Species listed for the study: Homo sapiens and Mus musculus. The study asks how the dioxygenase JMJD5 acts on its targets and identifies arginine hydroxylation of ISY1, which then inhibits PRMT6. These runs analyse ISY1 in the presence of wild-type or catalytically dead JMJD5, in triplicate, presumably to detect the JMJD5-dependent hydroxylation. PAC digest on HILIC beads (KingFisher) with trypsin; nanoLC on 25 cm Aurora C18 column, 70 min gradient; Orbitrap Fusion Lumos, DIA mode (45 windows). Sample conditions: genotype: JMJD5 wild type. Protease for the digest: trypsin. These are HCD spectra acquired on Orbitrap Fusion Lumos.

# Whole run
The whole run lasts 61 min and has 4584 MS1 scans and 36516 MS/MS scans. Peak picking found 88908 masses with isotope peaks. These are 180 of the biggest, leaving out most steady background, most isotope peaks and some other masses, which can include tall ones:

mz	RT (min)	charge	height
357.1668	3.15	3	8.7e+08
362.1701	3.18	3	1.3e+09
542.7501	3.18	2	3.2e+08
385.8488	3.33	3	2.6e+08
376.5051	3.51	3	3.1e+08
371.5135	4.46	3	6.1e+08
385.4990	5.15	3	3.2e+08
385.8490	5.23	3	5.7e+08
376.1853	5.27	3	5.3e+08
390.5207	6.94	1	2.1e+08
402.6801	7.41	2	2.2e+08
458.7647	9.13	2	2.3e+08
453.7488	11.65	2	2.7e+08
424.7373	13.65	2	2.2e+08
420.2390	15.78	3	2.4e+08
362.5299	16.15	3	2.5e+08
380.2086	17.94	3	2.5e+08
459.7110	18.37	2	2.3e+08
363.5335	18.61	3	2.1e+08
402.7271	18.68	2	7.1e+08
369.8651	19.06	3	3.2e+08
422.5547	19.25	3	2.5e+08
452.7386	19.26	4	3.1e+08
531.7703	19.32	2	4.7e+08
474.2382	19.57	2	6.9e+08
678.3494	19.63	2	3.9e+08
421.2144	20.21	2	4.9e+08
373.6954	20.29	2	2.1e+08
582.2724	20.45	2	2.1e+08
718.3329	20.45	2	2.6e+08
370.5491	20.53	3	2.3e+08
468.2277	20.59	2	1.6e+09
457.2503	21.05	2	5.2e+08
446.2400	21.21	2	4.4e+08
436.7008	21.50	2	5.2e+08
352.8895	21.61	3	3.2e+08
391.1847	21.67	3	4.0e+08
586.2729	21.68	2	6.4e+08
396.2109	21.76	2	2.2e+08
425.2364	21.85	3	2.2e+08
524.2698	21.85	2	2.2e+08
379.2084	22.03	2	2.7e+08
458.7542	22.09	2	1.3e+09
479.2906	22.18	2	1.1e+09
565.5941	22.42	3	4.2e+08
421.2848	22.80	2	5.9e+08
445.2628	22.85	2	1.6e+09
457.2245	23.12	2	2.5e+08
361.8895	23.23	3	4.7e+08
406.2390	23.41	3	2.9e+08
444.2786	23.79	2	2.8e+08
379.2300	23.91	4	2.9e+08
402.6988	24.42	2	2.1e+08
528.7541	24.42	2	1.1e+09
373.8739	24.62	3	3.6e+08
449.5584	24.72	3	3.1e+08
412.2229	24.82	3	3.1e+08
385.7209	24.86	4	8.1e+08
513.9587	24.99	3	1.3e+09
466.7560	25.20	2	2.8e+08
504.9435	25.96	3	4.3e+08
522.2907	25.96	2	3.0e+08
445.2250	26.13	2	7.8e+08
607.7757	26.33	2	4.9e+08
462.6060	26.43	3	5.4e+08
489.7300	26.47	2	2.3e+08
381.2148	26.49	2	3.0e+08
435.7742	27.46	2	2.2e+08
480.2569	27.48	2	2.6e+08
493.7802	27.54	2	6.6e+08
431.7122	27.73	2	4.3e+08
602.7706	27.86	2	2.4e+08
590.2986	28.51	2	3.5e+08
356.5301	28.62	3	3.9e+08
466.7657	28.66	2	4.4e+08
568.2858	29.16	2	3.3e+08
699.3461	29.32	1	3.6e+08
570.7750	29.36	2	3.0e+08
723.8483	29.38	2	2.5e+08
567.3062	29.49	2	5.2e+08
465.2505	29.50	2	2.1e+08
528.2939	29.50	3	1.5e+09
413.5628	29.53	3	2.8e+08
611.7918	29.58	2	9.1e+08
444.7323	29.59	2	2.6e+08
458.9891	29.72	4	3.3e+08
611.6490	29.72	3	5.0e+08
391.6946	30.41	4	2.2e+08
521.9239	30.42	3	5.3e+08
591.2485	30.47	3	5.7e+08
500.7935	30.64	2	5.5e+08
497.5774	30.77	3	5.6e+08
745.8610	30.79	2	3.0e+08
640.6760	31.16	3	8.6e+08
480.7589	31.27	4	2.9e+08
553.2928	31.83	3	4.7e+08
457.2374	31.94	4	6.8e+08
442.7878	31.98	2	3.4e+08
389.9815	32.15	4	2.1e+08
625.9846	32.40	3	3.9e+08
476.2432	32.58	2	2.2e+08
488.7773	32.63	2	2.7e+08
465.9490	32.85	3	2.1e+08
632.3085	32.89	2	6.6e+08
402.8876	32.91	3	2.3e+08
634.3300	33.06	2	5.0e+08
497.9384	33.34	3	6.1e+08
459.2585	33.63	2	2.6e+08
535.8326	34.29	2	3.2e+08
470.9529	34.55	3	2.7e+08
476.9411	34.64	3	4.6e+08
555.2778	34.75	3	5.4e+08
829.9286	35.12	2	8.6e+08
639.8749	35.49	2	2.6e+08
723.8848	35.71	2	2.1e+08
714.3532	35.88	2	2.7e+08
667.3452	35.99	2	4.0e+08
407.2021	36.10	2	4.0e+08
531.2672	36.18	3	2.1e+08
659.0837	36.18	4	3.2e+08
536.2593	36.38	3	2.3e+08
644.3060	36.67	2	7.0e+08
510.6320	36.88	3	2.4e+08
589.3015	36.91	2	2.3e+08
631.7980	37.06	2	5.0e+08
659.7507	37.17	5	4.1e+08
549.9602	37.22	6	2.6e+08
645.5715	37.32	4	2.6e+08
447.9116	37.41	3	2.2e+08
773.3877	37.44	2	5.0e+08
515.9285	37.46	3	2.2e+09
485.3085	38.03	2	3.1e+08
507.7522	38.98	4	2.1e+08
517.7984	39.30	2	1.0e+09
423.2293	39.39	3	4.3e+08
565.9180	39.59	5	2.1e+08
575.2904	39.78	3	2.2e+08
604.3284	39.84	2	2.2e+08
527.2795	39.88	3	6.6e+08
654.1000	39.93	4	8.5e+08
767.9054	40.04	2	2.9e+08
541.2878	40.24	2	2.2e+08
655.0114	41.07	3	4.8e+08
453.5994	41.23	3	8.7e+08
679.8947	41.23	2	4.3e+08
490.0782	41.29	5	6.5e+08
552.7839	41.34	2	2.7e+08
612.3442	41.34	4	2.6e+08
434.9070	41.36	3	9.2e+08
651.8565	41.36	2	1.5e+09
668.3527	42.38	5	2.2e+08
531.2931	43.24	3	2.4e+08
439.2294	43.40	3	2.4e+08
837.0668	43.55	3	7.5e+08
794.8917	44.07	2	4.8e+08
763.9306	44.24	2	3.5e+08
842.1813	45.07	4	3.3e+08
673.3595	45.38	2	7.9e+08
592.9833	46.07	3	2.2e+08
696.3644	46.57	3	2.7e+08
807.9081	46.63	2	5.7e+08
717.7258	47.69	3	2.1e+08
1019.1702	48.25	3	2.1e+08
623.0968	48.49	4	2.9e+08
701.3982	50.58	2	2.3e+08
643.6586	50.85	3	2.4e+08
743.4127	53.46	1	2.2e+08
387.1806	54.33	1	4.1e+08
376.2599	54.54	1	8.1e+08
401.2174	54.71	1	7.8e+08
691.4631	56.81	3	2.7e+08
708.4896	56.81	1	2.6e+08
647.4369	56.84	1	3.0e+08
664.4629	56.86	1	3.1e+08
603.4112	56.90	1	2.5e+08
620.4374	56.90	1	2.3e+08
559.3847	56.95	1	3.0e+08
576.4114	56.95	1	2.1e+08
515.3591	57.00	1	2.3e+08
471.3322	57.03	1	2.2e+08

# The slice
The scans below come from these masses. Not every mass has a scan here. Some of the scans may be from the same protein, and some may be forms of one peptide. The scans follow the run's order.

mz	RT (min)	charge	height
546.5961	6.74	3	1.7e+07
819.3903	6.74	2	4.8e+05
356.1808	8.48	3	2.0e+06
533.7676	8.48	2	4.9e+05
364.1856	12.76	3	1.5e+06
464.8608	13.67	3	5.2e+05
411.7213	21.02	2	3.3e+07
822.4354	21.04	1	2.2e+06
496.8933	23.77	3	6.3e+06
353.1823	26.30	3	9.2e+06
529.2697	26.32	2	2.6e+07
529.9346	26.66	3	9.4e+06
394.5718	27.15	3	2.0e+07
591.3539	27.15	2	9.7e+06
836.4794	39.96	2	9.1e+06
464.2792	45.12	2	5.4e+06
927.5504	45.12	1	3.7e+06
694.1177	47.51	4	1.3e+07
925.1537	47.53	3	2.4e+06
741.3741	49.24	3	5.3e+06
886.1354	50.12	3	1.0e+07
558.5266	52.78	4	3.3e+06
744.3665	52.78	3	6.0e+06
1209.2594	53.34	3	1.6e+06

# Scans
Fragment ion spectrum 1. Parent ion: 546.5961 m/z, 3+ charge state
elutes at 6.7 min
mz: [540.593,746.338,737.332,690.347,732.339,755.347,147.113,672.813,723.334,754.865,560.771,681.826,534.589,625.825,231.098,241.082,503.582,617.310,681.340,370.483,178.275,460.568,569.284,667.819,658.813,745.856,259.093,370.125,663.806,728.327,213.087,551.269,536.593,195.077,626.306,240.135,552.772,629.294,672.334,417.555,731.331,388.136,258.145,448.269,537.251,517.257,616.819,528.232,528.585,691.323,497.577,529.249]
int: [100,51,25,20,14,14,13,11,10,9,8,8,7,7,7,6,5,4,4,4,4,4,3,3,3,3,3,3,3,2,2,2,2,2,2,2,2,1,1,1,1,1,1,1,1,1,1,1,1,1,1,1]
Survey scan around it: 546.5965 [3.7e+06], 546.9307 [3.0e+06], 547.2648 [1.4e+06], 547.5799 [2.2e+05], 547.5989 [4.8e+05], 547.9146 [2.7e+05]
What each peak is:
* 147.113 = y1+ +K
* 537.251 = y5+
* 569.284 = y10++
* 625.825 = y11++ +L
* 417.555 = y11+++
* 690.347 = y12++ +E
* 460.568 = y12+++
* 754.865 = y13++ +E
* 503.582 = y13+++
* 259.093 = b2+ +EE
* 388.136 = b3+ +E
* 551.269 = b9++
* 746.338 = b13++
* 258.145 = y2-H2O+
* 517.257 = y9-NH3++
* 560.771 = y10-NH3++
* 616.819 = y11-H2O++
* 617.310 = y11-NH3++
* 681.340 = y12-H2O++
* 241.082 = b2-H2O+
* 370.125 = b3-H2O+
* 629.294 = b11-H2O++
* 672.813 = b12-H2O++
* 737.332 = b13-H2O++
* 231.098 = a2+
* 540.593 = precursor-H2O+++
Proposed sequence: EEELSRNSRSSSEK (0.99)

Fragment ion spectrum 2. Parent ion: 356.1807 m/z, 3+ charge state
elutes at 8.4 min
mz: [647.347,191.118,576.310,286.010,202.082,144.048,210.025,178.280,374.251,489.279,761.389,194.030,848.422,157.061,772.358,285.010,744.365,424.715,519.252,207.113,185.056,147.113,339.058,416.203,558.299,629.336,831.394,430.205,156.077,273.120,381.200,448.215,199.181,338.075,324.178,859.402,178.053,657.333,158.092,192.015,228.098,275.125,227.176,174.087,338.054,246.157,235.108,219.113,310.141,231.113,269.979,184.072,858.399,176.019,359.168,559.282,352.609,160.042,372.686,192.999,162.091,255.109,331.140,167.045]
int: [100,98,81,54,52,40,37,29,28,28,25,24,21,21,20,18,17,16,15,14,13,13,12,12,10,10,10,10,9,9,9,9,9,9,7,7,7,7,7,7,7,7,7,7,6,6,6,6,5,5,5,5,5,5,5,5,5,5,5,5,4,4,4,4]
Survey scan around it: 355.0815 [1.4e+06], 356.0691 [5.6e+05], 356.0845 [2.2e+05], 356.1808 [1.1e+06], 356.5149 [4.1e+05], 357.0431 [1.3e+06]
What each peak is:
* 147.113 = y1+ +K
* 374.251 = y3+ +RA
* 489.279 = y4+ +D
* 576.310 = y5+ +S
* 647.347 = y6+ +A
* 324.178 = y6++
* 761.389 = y7+ +N
* 381.200 = y7++
* 848.422 = y8+ +S
* 424.715 = y8++
* 219.113 = b2+ +AF
* 558.299 = y5-H2O+
* 559.282 = y5-NH3+
* 629.336 = y6-H2O+
* 744.365 = y7-NH3+
* 372.686 = y7-NH3++
* 831.394 = y8-NH3+
* 416.203 = y8-NH3++
* 191.118 = a2+
* 174.087 = internal-SN-CO
* 184.072 = internal-SN-H2O
* 202.082 = internal-SN
* 207.113 = internal-FS-CO
* 235.108 = internal-FS
* 255.109 = internal-SNA-H2O
* 273.120 = internal-SNA
* 359.168 = internal-SDR
* 430.205 = internal-ASDR
Proposed sequence: AFSNASDRAK (0.99)

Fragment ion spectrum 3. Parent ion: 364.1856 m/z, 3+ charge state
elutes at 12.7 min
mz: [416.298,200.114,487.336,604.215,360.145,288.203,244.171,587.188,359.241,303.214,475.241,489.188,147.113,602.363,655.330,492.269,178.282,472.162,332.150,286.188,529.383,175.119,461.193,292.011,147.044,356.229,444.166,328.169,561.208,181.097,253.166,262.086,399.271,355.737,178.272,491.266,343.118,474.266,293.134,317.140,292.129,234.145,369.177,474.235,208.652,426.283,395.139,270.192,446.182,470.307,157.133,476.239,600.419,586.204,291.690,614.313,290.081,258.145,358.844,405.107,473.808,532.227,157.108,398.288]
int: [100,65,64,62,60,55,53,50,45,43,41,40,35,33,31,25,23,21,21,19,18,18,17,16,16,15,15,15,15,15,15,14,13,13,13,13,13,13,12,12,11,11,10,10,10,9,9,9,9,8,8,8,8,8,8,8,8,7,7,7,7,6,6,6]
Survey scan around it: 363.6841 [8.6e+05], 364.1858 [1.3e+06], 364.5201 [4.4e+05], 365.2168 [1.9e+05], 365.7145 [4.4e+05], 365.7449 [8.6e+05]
What each peak is:
* 147.113 = y1+ +K
* 303.214 = y2+ +R
* 416.298 = y3+ +L
* 208.652 = y3++
* 487.336 = y4+ +A
* 244.171 = y4++
* 602.363 = y5+ +D
* 200.114 = b1+ +[+43.0058]-R
* 360.145 = b2+ +C[+57.0215]
* 489.188 = b3+ +E
* 604.215 = b4+ +D
* 286.188 = y2-NH3+
* 398.288 = y3-H2O+
* 399.271 = y3-NH3+
* 470.307 = y4-NH3+
* 343.118 = b2-NH3+
* 472.162 = b3-NH3+
* 586.204 = b4-H2O+
* 587.188 = b4-NH3+
* 332.150 = a2+
* 461.193 = a3+
* 262.086 = internal-C[+57.0215]E-CO
* 270.192 = internal-LR
* 290.081 = internal-C[+57.0215]E
* 405.107 = internal-C[+57.0215]ED
Proposed sequence: [+43.0058]-RC[+57.0215]EDALRK (0.90)

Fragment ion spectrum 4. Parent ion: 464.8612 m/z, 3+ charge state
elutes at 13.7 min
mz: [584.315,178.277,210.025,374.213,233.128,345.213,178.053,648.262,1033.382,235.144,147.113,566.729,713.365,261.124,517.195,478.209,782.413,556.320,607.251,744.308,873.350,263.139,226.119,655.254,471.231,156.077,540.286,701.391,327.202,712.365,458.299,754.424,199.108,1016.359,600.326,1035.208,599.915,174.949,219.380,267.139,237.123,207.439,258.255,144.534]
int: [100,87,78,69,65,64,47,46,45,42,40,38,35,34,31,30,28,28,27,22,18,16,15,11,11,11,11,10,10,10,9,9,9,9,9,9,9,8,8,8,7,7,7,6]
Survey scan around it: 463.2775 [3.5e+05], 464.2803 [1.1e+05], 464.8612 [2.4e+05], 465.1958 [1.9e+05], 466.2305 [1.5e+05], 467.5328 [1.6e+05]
What each peak is:
* 147.113 = y1+ +K
* 478.209 = y4+ +GC[+57.0215]N
* 607.251 = y5+ +E
* 744.308 = y6+ +H
* 873.350 = y7+ +E
* 1033.382 = y8+ +C[+57.0215]
* 517.195 = y8++
* 566.729 = y9++ +V
* 648.262 = y10++ +Y
* 261.124 = b2+ +PY
* 1016.359 = y8-NH3+
* 233.128 = a2+
Proposed sequence: PYVC[+57.0215]EHEGC[+57.0215]NK (0.99)

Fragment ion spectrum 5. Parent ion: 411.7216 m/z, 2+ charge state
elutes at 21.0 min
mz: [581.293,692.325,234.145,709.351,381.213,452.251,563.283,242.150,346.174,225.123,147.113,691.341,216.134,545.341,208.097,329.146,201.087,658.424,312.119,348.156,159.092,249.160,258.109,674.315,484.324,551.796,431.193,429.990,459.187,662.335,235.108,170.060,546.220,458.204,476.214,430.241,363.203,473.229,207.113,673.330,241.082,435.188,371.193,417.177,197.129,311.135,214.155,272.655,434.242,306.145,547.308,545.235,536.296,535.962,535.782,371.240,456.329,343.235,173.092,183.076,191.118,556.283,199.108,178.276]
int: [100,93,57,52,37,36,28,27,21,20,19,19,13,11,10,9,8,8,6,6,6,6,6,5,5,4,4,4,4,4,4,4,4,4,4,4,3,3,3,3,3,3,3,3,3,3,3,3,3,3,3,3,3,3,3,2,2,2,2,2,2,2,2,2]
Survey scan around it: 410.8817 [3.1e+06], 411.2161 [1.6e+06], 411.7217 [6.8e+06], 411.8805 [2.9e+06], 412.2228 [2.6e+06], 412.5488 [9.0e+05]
What each peak is:
* 147.113 = y1+ +K
* 234.145 = y2+ +S
* 381.213 = y3+ +F
* 452.251 = y4+ +A
* 581.293 = y5+ +E
* 709.351 = y6+ +Q
* 242.150 = b2+ +LQ
* 371.193 = b3+ +E
* 216.134 = y2-H2O+
* 363.203 = y3-H2O+
* 434.242 = y4-H2O+
* 563.283 = y5-H2O+
* 691.341 = y6-H2O+
* 692.325 = y6-NH3+
* 346.174 = y6-H2O++
* 225.123 = b2-NH3+
* 214.155 = a2+
* 173.092 = internal-EA-CO
* 183.076 = internal-EA-H2O
* 201.087 = internal-EA
* 207.113 = internal-FS-CO
* 235.108 = internal-FS
* 258.109 = internal-QE
* 306.145 = internal-AFS
* 311.135 = internal-QEA-H2O
* 329.146 = internal-QEA
* 348.156 = internal-EAF
* 435.188 = internal-EAFS
* 476.214 = internal-QEAF
Proposed sequence: LQEAFSK (0.99)

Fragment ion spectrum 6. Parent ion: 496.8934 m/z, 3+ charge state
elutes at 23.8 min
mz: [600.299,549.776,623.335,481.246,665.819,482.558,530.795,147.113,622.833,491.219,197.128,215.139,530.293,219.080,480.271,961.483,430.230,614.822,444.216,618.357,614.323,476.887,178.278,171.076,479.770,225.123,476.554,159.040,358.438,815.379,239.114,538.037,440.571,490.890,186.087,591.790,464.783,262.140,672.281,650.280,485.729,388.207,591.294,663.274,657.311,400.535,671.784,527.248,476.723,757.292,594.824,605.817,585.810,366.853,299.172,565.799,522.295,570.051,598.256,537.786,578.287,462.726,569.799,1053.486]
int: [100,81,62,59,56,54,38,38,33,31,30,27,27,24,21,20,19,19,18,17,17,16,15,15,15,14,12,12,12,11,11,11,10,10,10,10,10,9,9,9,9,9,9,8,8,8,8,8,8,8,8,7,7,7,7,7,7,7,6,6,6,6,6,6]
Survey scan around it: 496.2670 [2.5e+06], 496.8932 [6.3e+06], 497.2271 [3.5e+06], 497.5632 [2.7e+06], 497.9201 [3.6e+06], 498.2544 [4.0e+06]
What each peak is:
* 147.113 = y1+ +K
* 388.207 = y6++
* 961.483 = y7+ +W
* 481.246 = y7++
* 549.776 = y8++ +H
* 366.853 = y8+++
* 600.299 = y9++ +T
* 400.535 = y9+++
* 665.819 = y10++ +M
* 444.216 = y10+++
* 159.040 = b1+ +[+43.0058]-D
* 671.784 = b10++
* 591.294 = y9-H2O++
* 591.790 = y9-NH3++
* 657.311 = y10-NH3++
* 598.256 = b9-H2O++
* 663.274 = b10-NH3++
* 490.890 = precursor-H2O+++
* 491.219 = precursor-NH3+++
* 672.281 = b10++ isotope
Proposed sequence: [+43.0058]-DMTHWRQNTEK (0.80)

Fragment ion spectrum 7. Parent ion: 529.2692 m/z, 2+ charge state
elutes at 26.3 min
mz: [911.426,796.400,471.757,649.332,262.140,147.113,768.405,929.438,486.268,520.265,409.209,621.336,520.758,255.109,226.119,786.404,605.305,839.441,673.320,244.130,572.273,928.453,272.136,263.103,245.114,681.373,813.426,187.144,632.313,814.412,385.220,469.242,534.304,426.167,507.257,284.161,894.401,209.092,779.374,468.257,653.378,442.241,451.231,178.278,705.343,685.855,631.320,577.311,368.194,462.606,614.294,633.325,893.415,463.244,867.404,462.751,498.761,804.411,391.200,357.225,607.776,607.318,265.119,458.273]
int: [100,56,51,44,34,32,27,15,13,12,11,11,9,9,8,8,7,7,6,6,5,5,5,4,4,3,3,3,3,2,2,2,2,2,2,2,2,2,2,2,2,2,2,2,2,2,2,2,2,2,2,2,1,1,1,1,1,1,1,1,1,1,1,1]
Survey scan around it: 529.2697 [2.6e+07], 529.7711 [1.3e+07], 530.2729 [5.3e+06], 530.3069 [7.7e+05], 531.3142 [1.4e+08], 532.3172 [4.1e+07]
What each peak is:
* 147.113 = y1+ +K
* 262.140 = y2+ +D
* 409.209 = y3+ +F
* 572.273 = y4+ +Y
* 673.320 = y5+ +T
* 786.404 = y6+ +I
* 471.757 = y7++ +R
* 272.136 = b2+ +DR
* 385.220 = b3+ +I
* 486.268 = b4+ +T
* 649.332 = b5+ +Y
* 796.400 = b6+ +F
* 911.426 = b7+ +D
* 244.130 = y2-H2O+
* 245.114 = y2-NH3+
* 391.200 = y3-H2O+
* 462.751 = y7-H2O++
* 463.244 = y7-NH3++
* 255.109 = b2-NH3+
* 368.194 = b3-NH3+
* 468.257 = b4-H2O+
* 469.242 = b4-NH3+
* 631.320 = b5-H2O+
* 779.374 = b6-NH3+
* 893.415 = b7-H2O+
* 894.401 = b7-NH3+
* 357.225 = a3+
* 458.273 = a4+
* 621.336 = a5+
* 768.405 = a6+
* 520.265 = precursor-H2O++
* 520.758 = precursor-NH3++
* 263.103 = internal-FD
* 265.119 = internal-TY
* 426.167 = internal-YFD
* 534.304 = internal-RITY
Proposed sequence: DRITYFDK (0.99)

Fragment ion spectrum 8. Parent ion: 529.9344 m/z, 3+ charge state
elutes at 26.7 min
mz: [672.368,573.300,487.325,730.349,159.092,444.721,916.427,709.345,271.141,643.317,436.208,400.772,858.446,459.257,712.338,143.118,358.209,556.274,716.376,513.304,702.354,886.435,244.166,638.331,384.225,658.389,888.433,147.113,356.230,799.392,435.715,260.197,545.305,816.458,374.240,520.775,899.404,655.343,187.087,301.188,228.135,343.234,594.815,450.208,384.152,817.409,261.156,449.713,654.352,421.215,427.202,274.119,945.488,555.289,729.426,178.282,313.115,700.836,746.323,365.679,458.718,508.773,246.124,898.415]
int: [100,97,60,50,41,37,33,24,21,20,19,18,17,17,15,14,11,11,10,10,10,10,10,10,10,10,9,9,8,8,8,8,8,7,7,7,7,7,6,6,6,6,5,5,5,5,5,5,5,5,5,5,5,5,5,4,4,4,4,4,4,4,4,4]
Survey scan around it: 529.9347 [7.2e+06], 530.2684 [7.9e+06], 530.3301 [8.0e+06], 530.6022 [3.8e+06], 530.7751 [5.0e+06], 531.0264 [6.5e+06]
What each peak is:
* 147.113 = y1+ +K
* 244.166 = y2+ +P
* 301.188 = y3+ +G
* 358.209 = y4+ +G
* 459.257 = y5+ +T
* 573.300 = y6+ +N
* 672.368 = y7+ +V
* 858.446 = y8+ +W
* 945.488 = y9+ +S
* 709.345 = y13++
* 643.317 = b6+
* 730.349 = b7+ +S
* 365.679 = b7++
* 916.427 = b8+ +W
* 458.718 = b8++
* 555.289 = y6-H2O+
* 556.274 = y6-NH3+
* 654.352 = y7-H2O+
* 655.343 = y7-NH3+
* 421.215 = y8-NH3++
* 700.836 = y13-NH3++
* 712.338 = b7-H2O+
* 898.415 = b8-H2O+
* 899.404 = b8-NH3+
* 449.713 = b8-H2O++
* 450.208 = b8-NH3++
* 143.118 = a2+
* 702.354 = a7+
* 888.433 = a8+
* 246.124 = internal-SW-CO
* 274.119 = internal-SW
* 159.092 = imm. W
Proposed sequence: GLDRSNSWVNTGGPK (0.99)

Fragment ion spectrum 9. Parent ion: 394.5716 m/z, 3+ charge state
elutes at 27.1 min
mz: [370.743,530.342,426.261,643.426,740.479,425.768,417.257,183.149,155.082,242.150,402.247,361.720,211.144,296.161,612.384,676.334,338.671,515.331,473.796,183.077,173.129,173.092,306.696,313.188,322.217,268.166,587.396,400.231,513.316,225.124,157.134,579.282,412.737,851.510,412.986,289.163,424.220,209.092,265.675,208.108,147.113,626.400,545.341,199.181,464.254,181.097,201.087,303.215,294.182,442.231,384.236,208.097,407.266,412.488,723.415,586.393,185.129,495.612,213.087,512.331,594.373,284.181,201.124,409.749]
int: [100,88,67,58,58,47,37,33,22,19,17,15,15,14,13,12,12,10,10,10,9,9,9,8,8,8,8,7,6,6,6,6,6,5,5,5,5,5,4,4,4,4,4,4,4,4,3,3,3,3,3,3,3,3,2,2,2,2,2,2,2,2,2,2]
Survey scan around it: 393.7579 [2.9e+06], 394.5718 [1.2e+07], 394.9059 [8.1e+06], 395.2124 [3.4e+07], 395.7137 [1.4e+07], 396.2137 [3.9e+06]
What each peak is:
* 147.113 = y1+ +K
* 303.215 = y2+ +R
* 417.257 = y3+ +N
* 530.342 = y4+ +I
* 265.675 = y4++
* 643.426 = y5+ +L
* 322.217 = y5++
* 740.479 = y6+ +P
* 370.743 = y6++
* 201.087 = b2+ +EA
* 442.231 = b4+ +LQ
* 400.231 = y3-NH3+
* 512.331 = y4-H2O+
* 513.316 = y4-NH3+
* 626.400 = y5-NH3+
* 851.510 = y7-NH3+
* 426.261 = y7-NH3++
* 183.077 = b2-H2O+
* 296.161 = b3-H2O+
* 424.220 = b4-H2O+
* 173.092 = a2+
* 157.134 = internal-AL-CO
* 183.149 = internal-PL-CO
* 185.129 = internal-AL
* 211.144 = internal-PL
* 242.150 = internal-LQ
* 313.188 = internal-ALQ
* 384.236 = internal-INR
* 594.373 = internal-PLINR
Proposed sequence: EALQPLINRK (0.99)

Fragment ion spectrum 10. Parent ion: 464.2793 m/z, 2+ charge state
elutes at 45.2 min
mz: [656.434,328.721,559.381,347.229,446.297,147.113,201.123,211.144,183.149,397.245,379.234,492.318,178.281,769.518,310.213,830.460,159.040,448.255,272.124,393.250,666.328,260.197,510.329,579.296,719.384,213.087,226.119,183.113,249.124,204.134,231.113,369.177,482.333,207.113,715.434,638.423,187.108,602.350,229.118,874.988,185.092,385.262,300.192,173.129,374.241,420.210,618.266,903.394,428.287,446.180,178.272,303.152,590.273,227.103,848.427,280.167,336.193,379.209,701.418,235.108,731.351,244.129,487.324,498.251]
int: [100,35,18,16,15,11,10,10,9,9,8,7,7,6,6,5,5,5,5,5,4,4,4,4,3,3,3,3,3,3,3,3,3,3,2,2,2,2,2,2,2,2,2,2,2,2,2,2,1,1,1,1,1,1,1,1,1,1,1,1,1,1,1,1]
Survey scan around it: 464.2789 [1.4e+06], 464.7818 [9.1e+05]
What each peak is:
* 147.113 = y1+ +K
* 260.197 = y2+ +I
* 347.229 = y3+ +S
* 446.297 = y4+ +V
* 559.381 = y5+ +L
* 656.434 = y6+ +P
* 328.721 = y6++
* 769.518 = y7+ +L
* 385.262 = y7++
* 159.040 = b1+ +[+43.0058]-D
* 272.124 = b2+ +L
* 369.177 = b3+ +P
* 428.287 = y4-H2O+
* 638.423 = y6-H2O+
* 244.129 = a2+
* 173.129 = internal-SI-CO
* 183.113 = internal-SI-H2O
* 183.149 = internal-LP-CO
* 187.108 = internal-VS
* 201.123 = internal-SI
* 211.144 = internal-LP
* 300.192 = internal-LVS
* 310.213 = internal-PLV
* 397.245 = internal-PLVS
* 510.329 = internal-PLVSI
Proposed sequence: [+43.0058]-DLPLVSIK (0.90)

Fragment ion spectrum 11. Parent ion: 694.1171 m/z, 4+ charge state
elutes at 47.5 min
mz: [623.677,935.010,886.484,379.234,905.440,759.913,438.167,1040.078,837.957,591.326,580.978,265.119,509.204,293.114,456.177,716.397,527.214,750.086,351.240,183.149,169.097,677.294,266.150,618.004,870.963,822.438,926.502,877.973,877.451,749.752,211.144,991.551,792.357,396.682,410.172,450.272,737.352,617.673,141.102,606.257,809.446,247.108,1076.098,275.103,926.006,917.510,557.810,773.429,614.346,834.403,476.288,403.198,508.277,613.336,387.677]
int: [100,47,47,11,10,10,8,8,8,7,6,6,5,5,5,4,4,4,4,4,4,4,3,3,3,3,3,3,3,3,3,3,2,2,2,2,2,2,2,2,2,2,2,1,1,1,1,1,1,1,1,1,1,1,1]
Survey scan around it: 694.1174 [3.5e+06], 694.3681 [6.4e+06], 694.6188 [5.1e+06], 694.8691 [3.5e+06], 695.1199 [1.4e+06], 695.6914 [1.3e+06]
What each peak is:
* 557.810 = y9++
* 614.346 = y10++ +L
* 716.397 = y12++ +GF
* 759.913 = y13++ +S
* 809.446 = y14++ +V
* 837.957 = y15++ +G
* 886.484 = y16++ +P
* 591.326 = y16+++
* 935.010 = y17++ +P
* 623.677 = y17+++
* 991.551 = y18++ +L
* 1040.078 = y19++ +P
* 749.752 = y21+++ +PA
* 773.429 = y22+++ +A
* 293.114 = b2+ +EY
* 456.177 = b3+ +Y
* 527.214 = b4+ +A
* 792.357 = b7+ +PAP
* 905.440 = b8+ +L
* 877.973 = y16-NH3++
* 926.006 = y17-H2O++
* 926.502 = y17-NH3++
* 275.103 = b2-H2O+
* 438.167 = b3-H2O+
* 509.204 = b4-H2O+
* 606.257 = b5-H2O+
* 677.294 = b6-H2O+
* 265.119 = a2+
* 877.451 = a8+
* 141.102 = internal-AP-CO
* 169.097 = internal-AP
* 183.149 = internal-PL-CO
* 211.144 = internal-PL
* 266.150 = internal-PAP
* 379.234 = internal-PAPL
* 403.198 = internal-YAPA
* 476.288 = internal-PAPLP
* 750.086 = y21+++ isotope
Proposed sequence: EYYAPAPLPPGVSGFLPWRTAERAK (0.99)

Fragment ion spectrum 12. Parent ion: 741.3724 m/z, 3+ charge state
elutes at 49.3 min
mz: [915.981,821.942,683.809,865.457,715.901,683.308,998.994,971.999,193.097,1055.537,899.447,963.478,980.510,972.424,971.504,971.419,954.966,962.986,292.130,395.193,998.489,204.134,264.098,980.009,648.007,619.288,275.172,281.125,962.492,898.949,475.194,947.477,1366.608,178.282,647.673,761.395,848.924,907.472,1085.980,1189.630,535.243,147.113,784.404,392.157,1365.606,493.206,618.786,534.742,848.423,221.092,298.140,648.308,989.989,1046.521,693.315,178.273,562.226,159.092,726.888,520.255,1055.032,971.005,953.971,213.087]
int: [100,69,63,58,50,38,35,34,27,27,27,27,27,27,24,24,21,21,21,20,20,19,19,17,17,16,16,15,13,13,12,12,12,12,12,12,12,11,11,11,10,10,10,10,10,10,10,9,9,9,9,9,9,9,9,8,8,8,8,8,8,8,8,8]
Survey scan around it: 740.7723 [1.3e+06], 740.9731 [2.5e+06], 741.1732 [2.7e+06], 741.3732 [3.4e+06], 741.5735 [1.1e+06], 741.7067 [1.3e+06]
What each peak is:
* 147.113 = y1+ +K
* 204.134 = y2+ +G
* 275.172 = y3+ +A
* 520.255 = y5+ +NM
* 648.308 = y6+ +Q
* 761.395 = y7+ +L
* 947.477 = y8+ +W
* 715.901 = y12++
* 821.942 = y14++ +PD
* 865.457 = y15++ +S
* 915.981 = y16++ +T
* 980.009 = y17++ +Q
* 264.098 = b2+ +[+43.0058]-GY
* 392.157 = b3+ +Q
* 493.206 = b4+ +T
* 907.472 = y16-NH3++
* 971.005 = y17-H2O++
* 971.504 = y17-NH3++
* 475.194 = b4-H2O+
* 562.226 = b5-H2O+
* 159.092 = imm. W
* 971.999 = y17-NH3++ isotope
* 980.510 = y17++ isotope
Proposed sequence: [+43.0058]-GYQTSPDLRLTWLQNMAGK (0.80)

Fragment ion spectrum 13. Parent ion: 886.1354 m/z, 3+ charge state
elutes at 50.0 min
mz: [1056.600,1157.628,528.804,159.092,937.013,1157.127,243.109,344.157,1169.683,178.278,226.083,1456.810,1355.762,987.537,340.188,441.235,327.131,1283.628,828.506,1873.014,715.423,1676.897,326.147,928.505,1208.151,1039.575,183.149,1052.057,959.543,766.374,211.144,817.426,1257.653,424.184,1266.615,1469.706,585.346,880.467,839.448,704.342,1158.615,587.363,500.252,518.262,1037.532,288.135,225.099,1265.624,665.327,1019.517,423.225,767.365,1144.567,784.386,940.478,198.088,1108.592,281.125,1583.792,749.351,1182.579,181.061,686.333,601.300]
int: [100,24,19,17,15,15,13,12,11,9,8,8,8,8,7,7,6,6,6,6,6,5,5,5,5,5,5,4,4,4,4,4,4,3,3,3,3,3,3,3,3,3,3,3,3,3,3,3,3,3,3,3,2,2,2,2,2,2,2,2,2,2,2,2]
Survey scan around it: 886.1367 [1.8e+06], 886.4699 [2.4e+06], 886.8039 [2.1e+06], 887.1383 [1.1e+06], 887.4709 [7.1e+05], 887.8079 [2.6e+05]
What each peak is:
* 587.363 = y5+
* 715.423 = y6+ +Q
* 828.506 = y7+ +L
* 959.543 = y8+ +M
* 1056.600 = y9+ +P
* 528.804 = y9++
* 1169.683 = y10+ +I
* 585.346 = y10++
* 1355.762 = y11+ +W
* 1456.810 = y12+ +T
* 1676.897 = y14+ +GY
* 1873.014 = y16+ +PV
* 937.013 = y16++
* 987.537 = y17++ +T
* 1052.057 = y18++ +E
* 1108.592 = y19++ +L
* 1157.127 = y20++ +P
* 243.109 = b2+ +QN
* 344.157 = b3+ +T
* 784.386 = b7+
* 1037.532 = b10+ +PVG
* 1039.575 = y9-NH3+
* 928.505 = y16-NH3++
* 225.099 = b2-H2O+
* 226.083 = b2-NH3+
* 326.147 = b3-H2O+
* 327.131 = b3-NH3+
* 424.184 = b4-NH3+
* 665.327 = b6-H2O+
* 766.374 = b7-H2O+
* 767.365 = b7-NH3+
* 1019.517 = b10-H2O+
* 1182.579 = b11-H2O+
* 1283.628 = b12-H2O+
* 1469.706 = b13-H2O+
* 880.467 = precursor-NH3+++
* 183.149 = internal-PL-CO
* 211.144 = internal-PL
* 288.135 = internal-TW
* 340.188 = internal-PLE
* 441.235 = internal-TPLE
* 518.262 = internal-PVGYT
* 704.342 = internal-PVGYTW
* 159.092 = imm. W
* 1157.628 = y20++ isotope
Proposed sequence: QNTPLETPVGYTWIPMLQNGRLK (0.99)

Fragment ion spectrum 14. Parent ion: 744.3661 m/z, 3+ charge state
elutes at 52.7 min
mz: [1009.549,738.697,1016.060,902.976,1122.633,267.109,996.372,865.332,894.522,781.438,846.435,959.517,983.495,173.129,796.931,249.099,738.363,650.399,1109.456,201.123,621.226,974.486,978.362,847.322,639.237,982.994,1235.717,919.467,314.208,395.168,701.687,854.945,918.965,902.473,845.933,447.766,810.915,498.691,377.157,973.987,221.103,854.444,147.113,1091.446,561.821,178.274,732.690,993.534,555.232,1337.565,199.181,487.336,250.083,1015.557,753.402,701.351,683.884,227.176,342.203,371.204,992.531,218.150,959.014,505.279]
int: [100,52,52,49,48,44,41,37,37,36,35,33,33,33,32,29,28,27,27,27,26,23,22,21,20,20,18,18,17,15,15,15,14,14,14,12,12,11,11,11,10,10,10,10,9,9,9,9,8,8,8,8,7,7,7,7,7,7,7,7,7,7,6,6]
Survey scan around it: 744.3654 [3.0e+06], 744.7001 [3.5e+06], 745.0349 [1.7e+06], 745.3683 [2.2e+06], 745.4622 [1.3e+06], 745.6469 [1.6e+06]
What each peak is:
* 147.113 = y1+ +K
* 218.150 = y2+ +A
* 487.336 = y4+ +RI
* 650.399 = y5+ +Y
* 781.438 = y6+ +M
* 894.522 = y7+ +L
* 447.766 = y7++
* 1009.549 = y8+ +D
* 505.279 = y8++
* 1122.633 = y9+ +I
* 561.821 = y9++
* 1235.717 = y10+ +L
* 683.884 = y11++ +M
* 796.931 = y13++ +PE
* 854.444 = y14++ +D
* 918.965 = y15++ +E
* 982.994 = y16++ +Q
* 701.351 = y17+++ +H
* 267.109 = b2+ +EH
* 395.168 = b3+ +Q
* 639.237 = b5+ +ED
* 865.332 = b7+ +PE
* 996.372 = b8+ +M
* 498.691 = b8++
* 1109.456 = b9+ +L
* 555.232 = b9++
* 1337.565 = b11+ +ID
* 201.123 = y2-NH3+
* 314.208 = y3-NH3+
* 992.531 = y8-NH3+
* 845.933 = y14-NH3++
* 973.987 = y16-H2O++
* 974.486 = y16-NH3++
* 249.099 = b2-H2O+
* 377.157 = b3-H2O+
* 621.226 = b5-H2O+
* 847.322 = b7-H2O+
* 978.362 = b8-H2O+
* 1091.446 = b9-H2O+
* 738.363 = precursor-H2O+++
* 738.697 = precursor-NH3+++
* 199.181 = internal-LI-CO
* 227.176 = internal-LI
* 342.203 = internal-LID
* 701.687 = y17+++ isotope
* 854.945 = y14++ isotope
* 919.467 = y15++ isotope
* 983.495 = y16++ isotope
Proposed sequence: EHQEDPEMLIDLMYRIAK (0.99)

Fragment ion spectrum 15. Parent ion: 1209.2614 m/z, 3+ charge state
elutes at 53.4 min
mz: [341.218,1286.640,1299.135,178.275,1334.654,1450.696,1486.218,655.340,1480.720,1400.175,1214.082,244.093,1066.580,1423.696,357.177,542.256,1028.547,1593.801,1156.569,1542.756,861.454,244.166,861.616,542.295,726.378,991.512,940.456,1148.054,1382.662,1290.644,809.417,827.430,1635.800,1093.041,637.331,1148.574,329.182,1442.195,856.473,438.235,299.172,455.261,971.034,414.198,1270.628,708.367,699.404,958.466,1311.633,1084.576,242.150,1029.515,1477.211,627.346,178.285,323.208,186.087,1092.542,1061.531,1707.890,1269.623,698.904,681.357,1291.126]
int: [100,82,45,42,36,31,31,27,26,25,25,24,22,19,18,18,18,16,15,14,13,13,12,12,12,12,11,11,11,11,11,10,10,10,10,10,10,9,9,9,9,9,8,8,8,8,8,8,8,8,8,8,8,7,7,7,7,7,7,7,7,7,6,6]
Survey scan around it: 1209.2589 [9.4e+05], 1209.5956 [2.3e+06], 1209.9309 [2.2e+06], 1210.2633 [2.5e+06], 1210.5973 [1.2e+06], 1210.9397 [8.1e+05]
What each peak is:
* 244.166 = y2+ +PK
* 341.218 = y3+ +P
* 455.261 = y4+ +N
* 542.295 = y5+ +S
* 1061.531 = y10+
* 1286.640 = y12+ +PQ
* 1423.696 = y13+ +H
* 1480.720 = y14+ +G
* 1593.801 = y15+ +L
* 991.512 = y18++ +FQL
* 1092.542 = y20++ +SD
* 1156.569 = y21++ +Q
* 1214.082 = y22++ +D
* 1270.628 = y23++ +I
* 1299.135 = y24++ +G
* 1334.654 = y25++ +A
* 1400.175 = y26++ +M
* 1450.696 = y27++ +T
* 1486.218 = y28++ +A
* 244.093 = b3+ +DAG
* 357.177 = b4+ +L
* 414.198 = b5+ +G
* 542.256 = b6+ +Q
* 655.340 = b7+ +L
* 726.378 = b8+ +A
* 827.430 = b9+ +T
* 958.466 = b10+ +M
* 323.208 = y3-H2O+
* 438.235 = y4-NH3+
* 1269.623 = y12-NH3+
* 1148.054 = y21-NH3++
* 1442.195 = y27-NH3++
* 1477.211 = y28-H2O++
* 637.331 = b7-H2O+
* 708.367 = b8-H2O+
* 809.417 = b9-H2O+
* 940.456 = b10-H2O+
* 329.182 = a4+
* 627.346 = a7+
* 186.087 = internal-GQ
* 242.150 = internal-QL
* 299.172 = internal-LGQ
* 1093.041 = y20++ isotope
Proposed sequence: DAGLGQLATMAGIDQSDFQLLGHPQMTSTVSNPPK (0.99)

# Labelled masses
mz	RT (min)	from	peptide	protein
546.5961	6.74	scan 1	EEELSRNSRSSSEK	CEP78
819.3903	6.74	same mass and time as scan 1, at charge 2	EEELSRNSRSSSEK	CEP78
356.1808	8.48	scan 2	AFSNASDRAK	GLI2 (or a close relative)
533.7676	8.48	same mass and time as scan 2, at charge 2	AFSNASDRAK	GLI2 (or a close relative)
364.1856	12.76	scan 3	[+43.0058]-RC[+57.0215]EDALRK	DOCK7
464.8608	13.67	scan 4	PYVC[+57.0215]EHEGC[+57.0215]NK	GLI2 (or a close relative)
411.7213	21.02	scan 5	LQEAFSK	DOCK7 (or a close relative)
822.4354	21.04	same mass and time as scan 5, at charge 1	LQEAFSK	DOCK7 (or a close relative)
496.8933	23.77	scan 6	[+43.0058]-DMTHWRQNTEK (uncertain)	DOCK7, if the peptide is right
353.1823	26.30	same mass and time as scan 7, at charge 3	DRITYFDK	DOCK7
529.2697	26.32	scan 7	DRITYFDK	DOCK7
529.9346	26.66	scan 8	GLDRSNSWVNTGGPK	DOCK7
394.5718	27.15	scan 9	EALQPLINRK	DOCK7
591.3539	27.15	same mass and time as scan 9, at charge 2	EALQPLINRK	DOCK7
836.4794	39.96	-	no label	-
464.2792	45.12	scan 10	[+43.0058]-DLPLVSIK	CEP78
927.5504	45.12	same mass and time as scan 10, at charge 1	[+43.0058]-DLPLVSIK	CEP78
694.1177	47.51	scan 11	EYYAPAPLPPGVSGFLPWRTAERAK	CEP78
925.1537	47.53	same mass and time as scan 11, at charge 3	EYYAPAPLPPGVSGFLPWRTAERAK	CEP78
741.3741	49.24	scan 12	[+43.0058]-GYQTSPDLRLTWLQNMAGK (uncertain)	DOCK7, if the peptide is right
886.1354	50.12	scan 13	QNTPLETPVGYTWIPMLQNGRLK	DOCK7
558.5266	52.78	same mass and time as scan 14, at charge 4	EHQEDPEMLIDLMYRIAK	DOCK7
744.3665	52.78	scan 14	EHQEDPEMLIDLMYRIAK	DOCK7
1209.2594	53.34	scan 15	DAGLGQLATMAGIDQSDFQLLGHPQMTSTVSNPPK	CEP78

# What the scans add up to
- Scans 1, 10, 11 and 15: 4 peptides of Centrosomal protein of 78 kDa (CEP78, Q5JTW2). These scans cover residues 67-74, 375-399, 540-574 and 669-682 of its 689 residues.
- Scans 2 and 4: 2 peptides of Zinc finger protein GLI2 (GLI2, P10070). These scans cover residues 532-552 of its 1586 residues. Each could also come from a close relative.
- Scans 3, 5, 7, 8, 9, 13 and 14: 7 peptides of Dedicator of cytokinesis protein 7 (DOCK7, Q96N67). These scans cover residues 659-681, 923-937, 1661-1678, 1821-1827, 1927-1934, 2071-2078 and 2103-2112 of its 2140 residues. 1 of the peptides could also come from a close relative. Scans 6 and 12 may belong here too.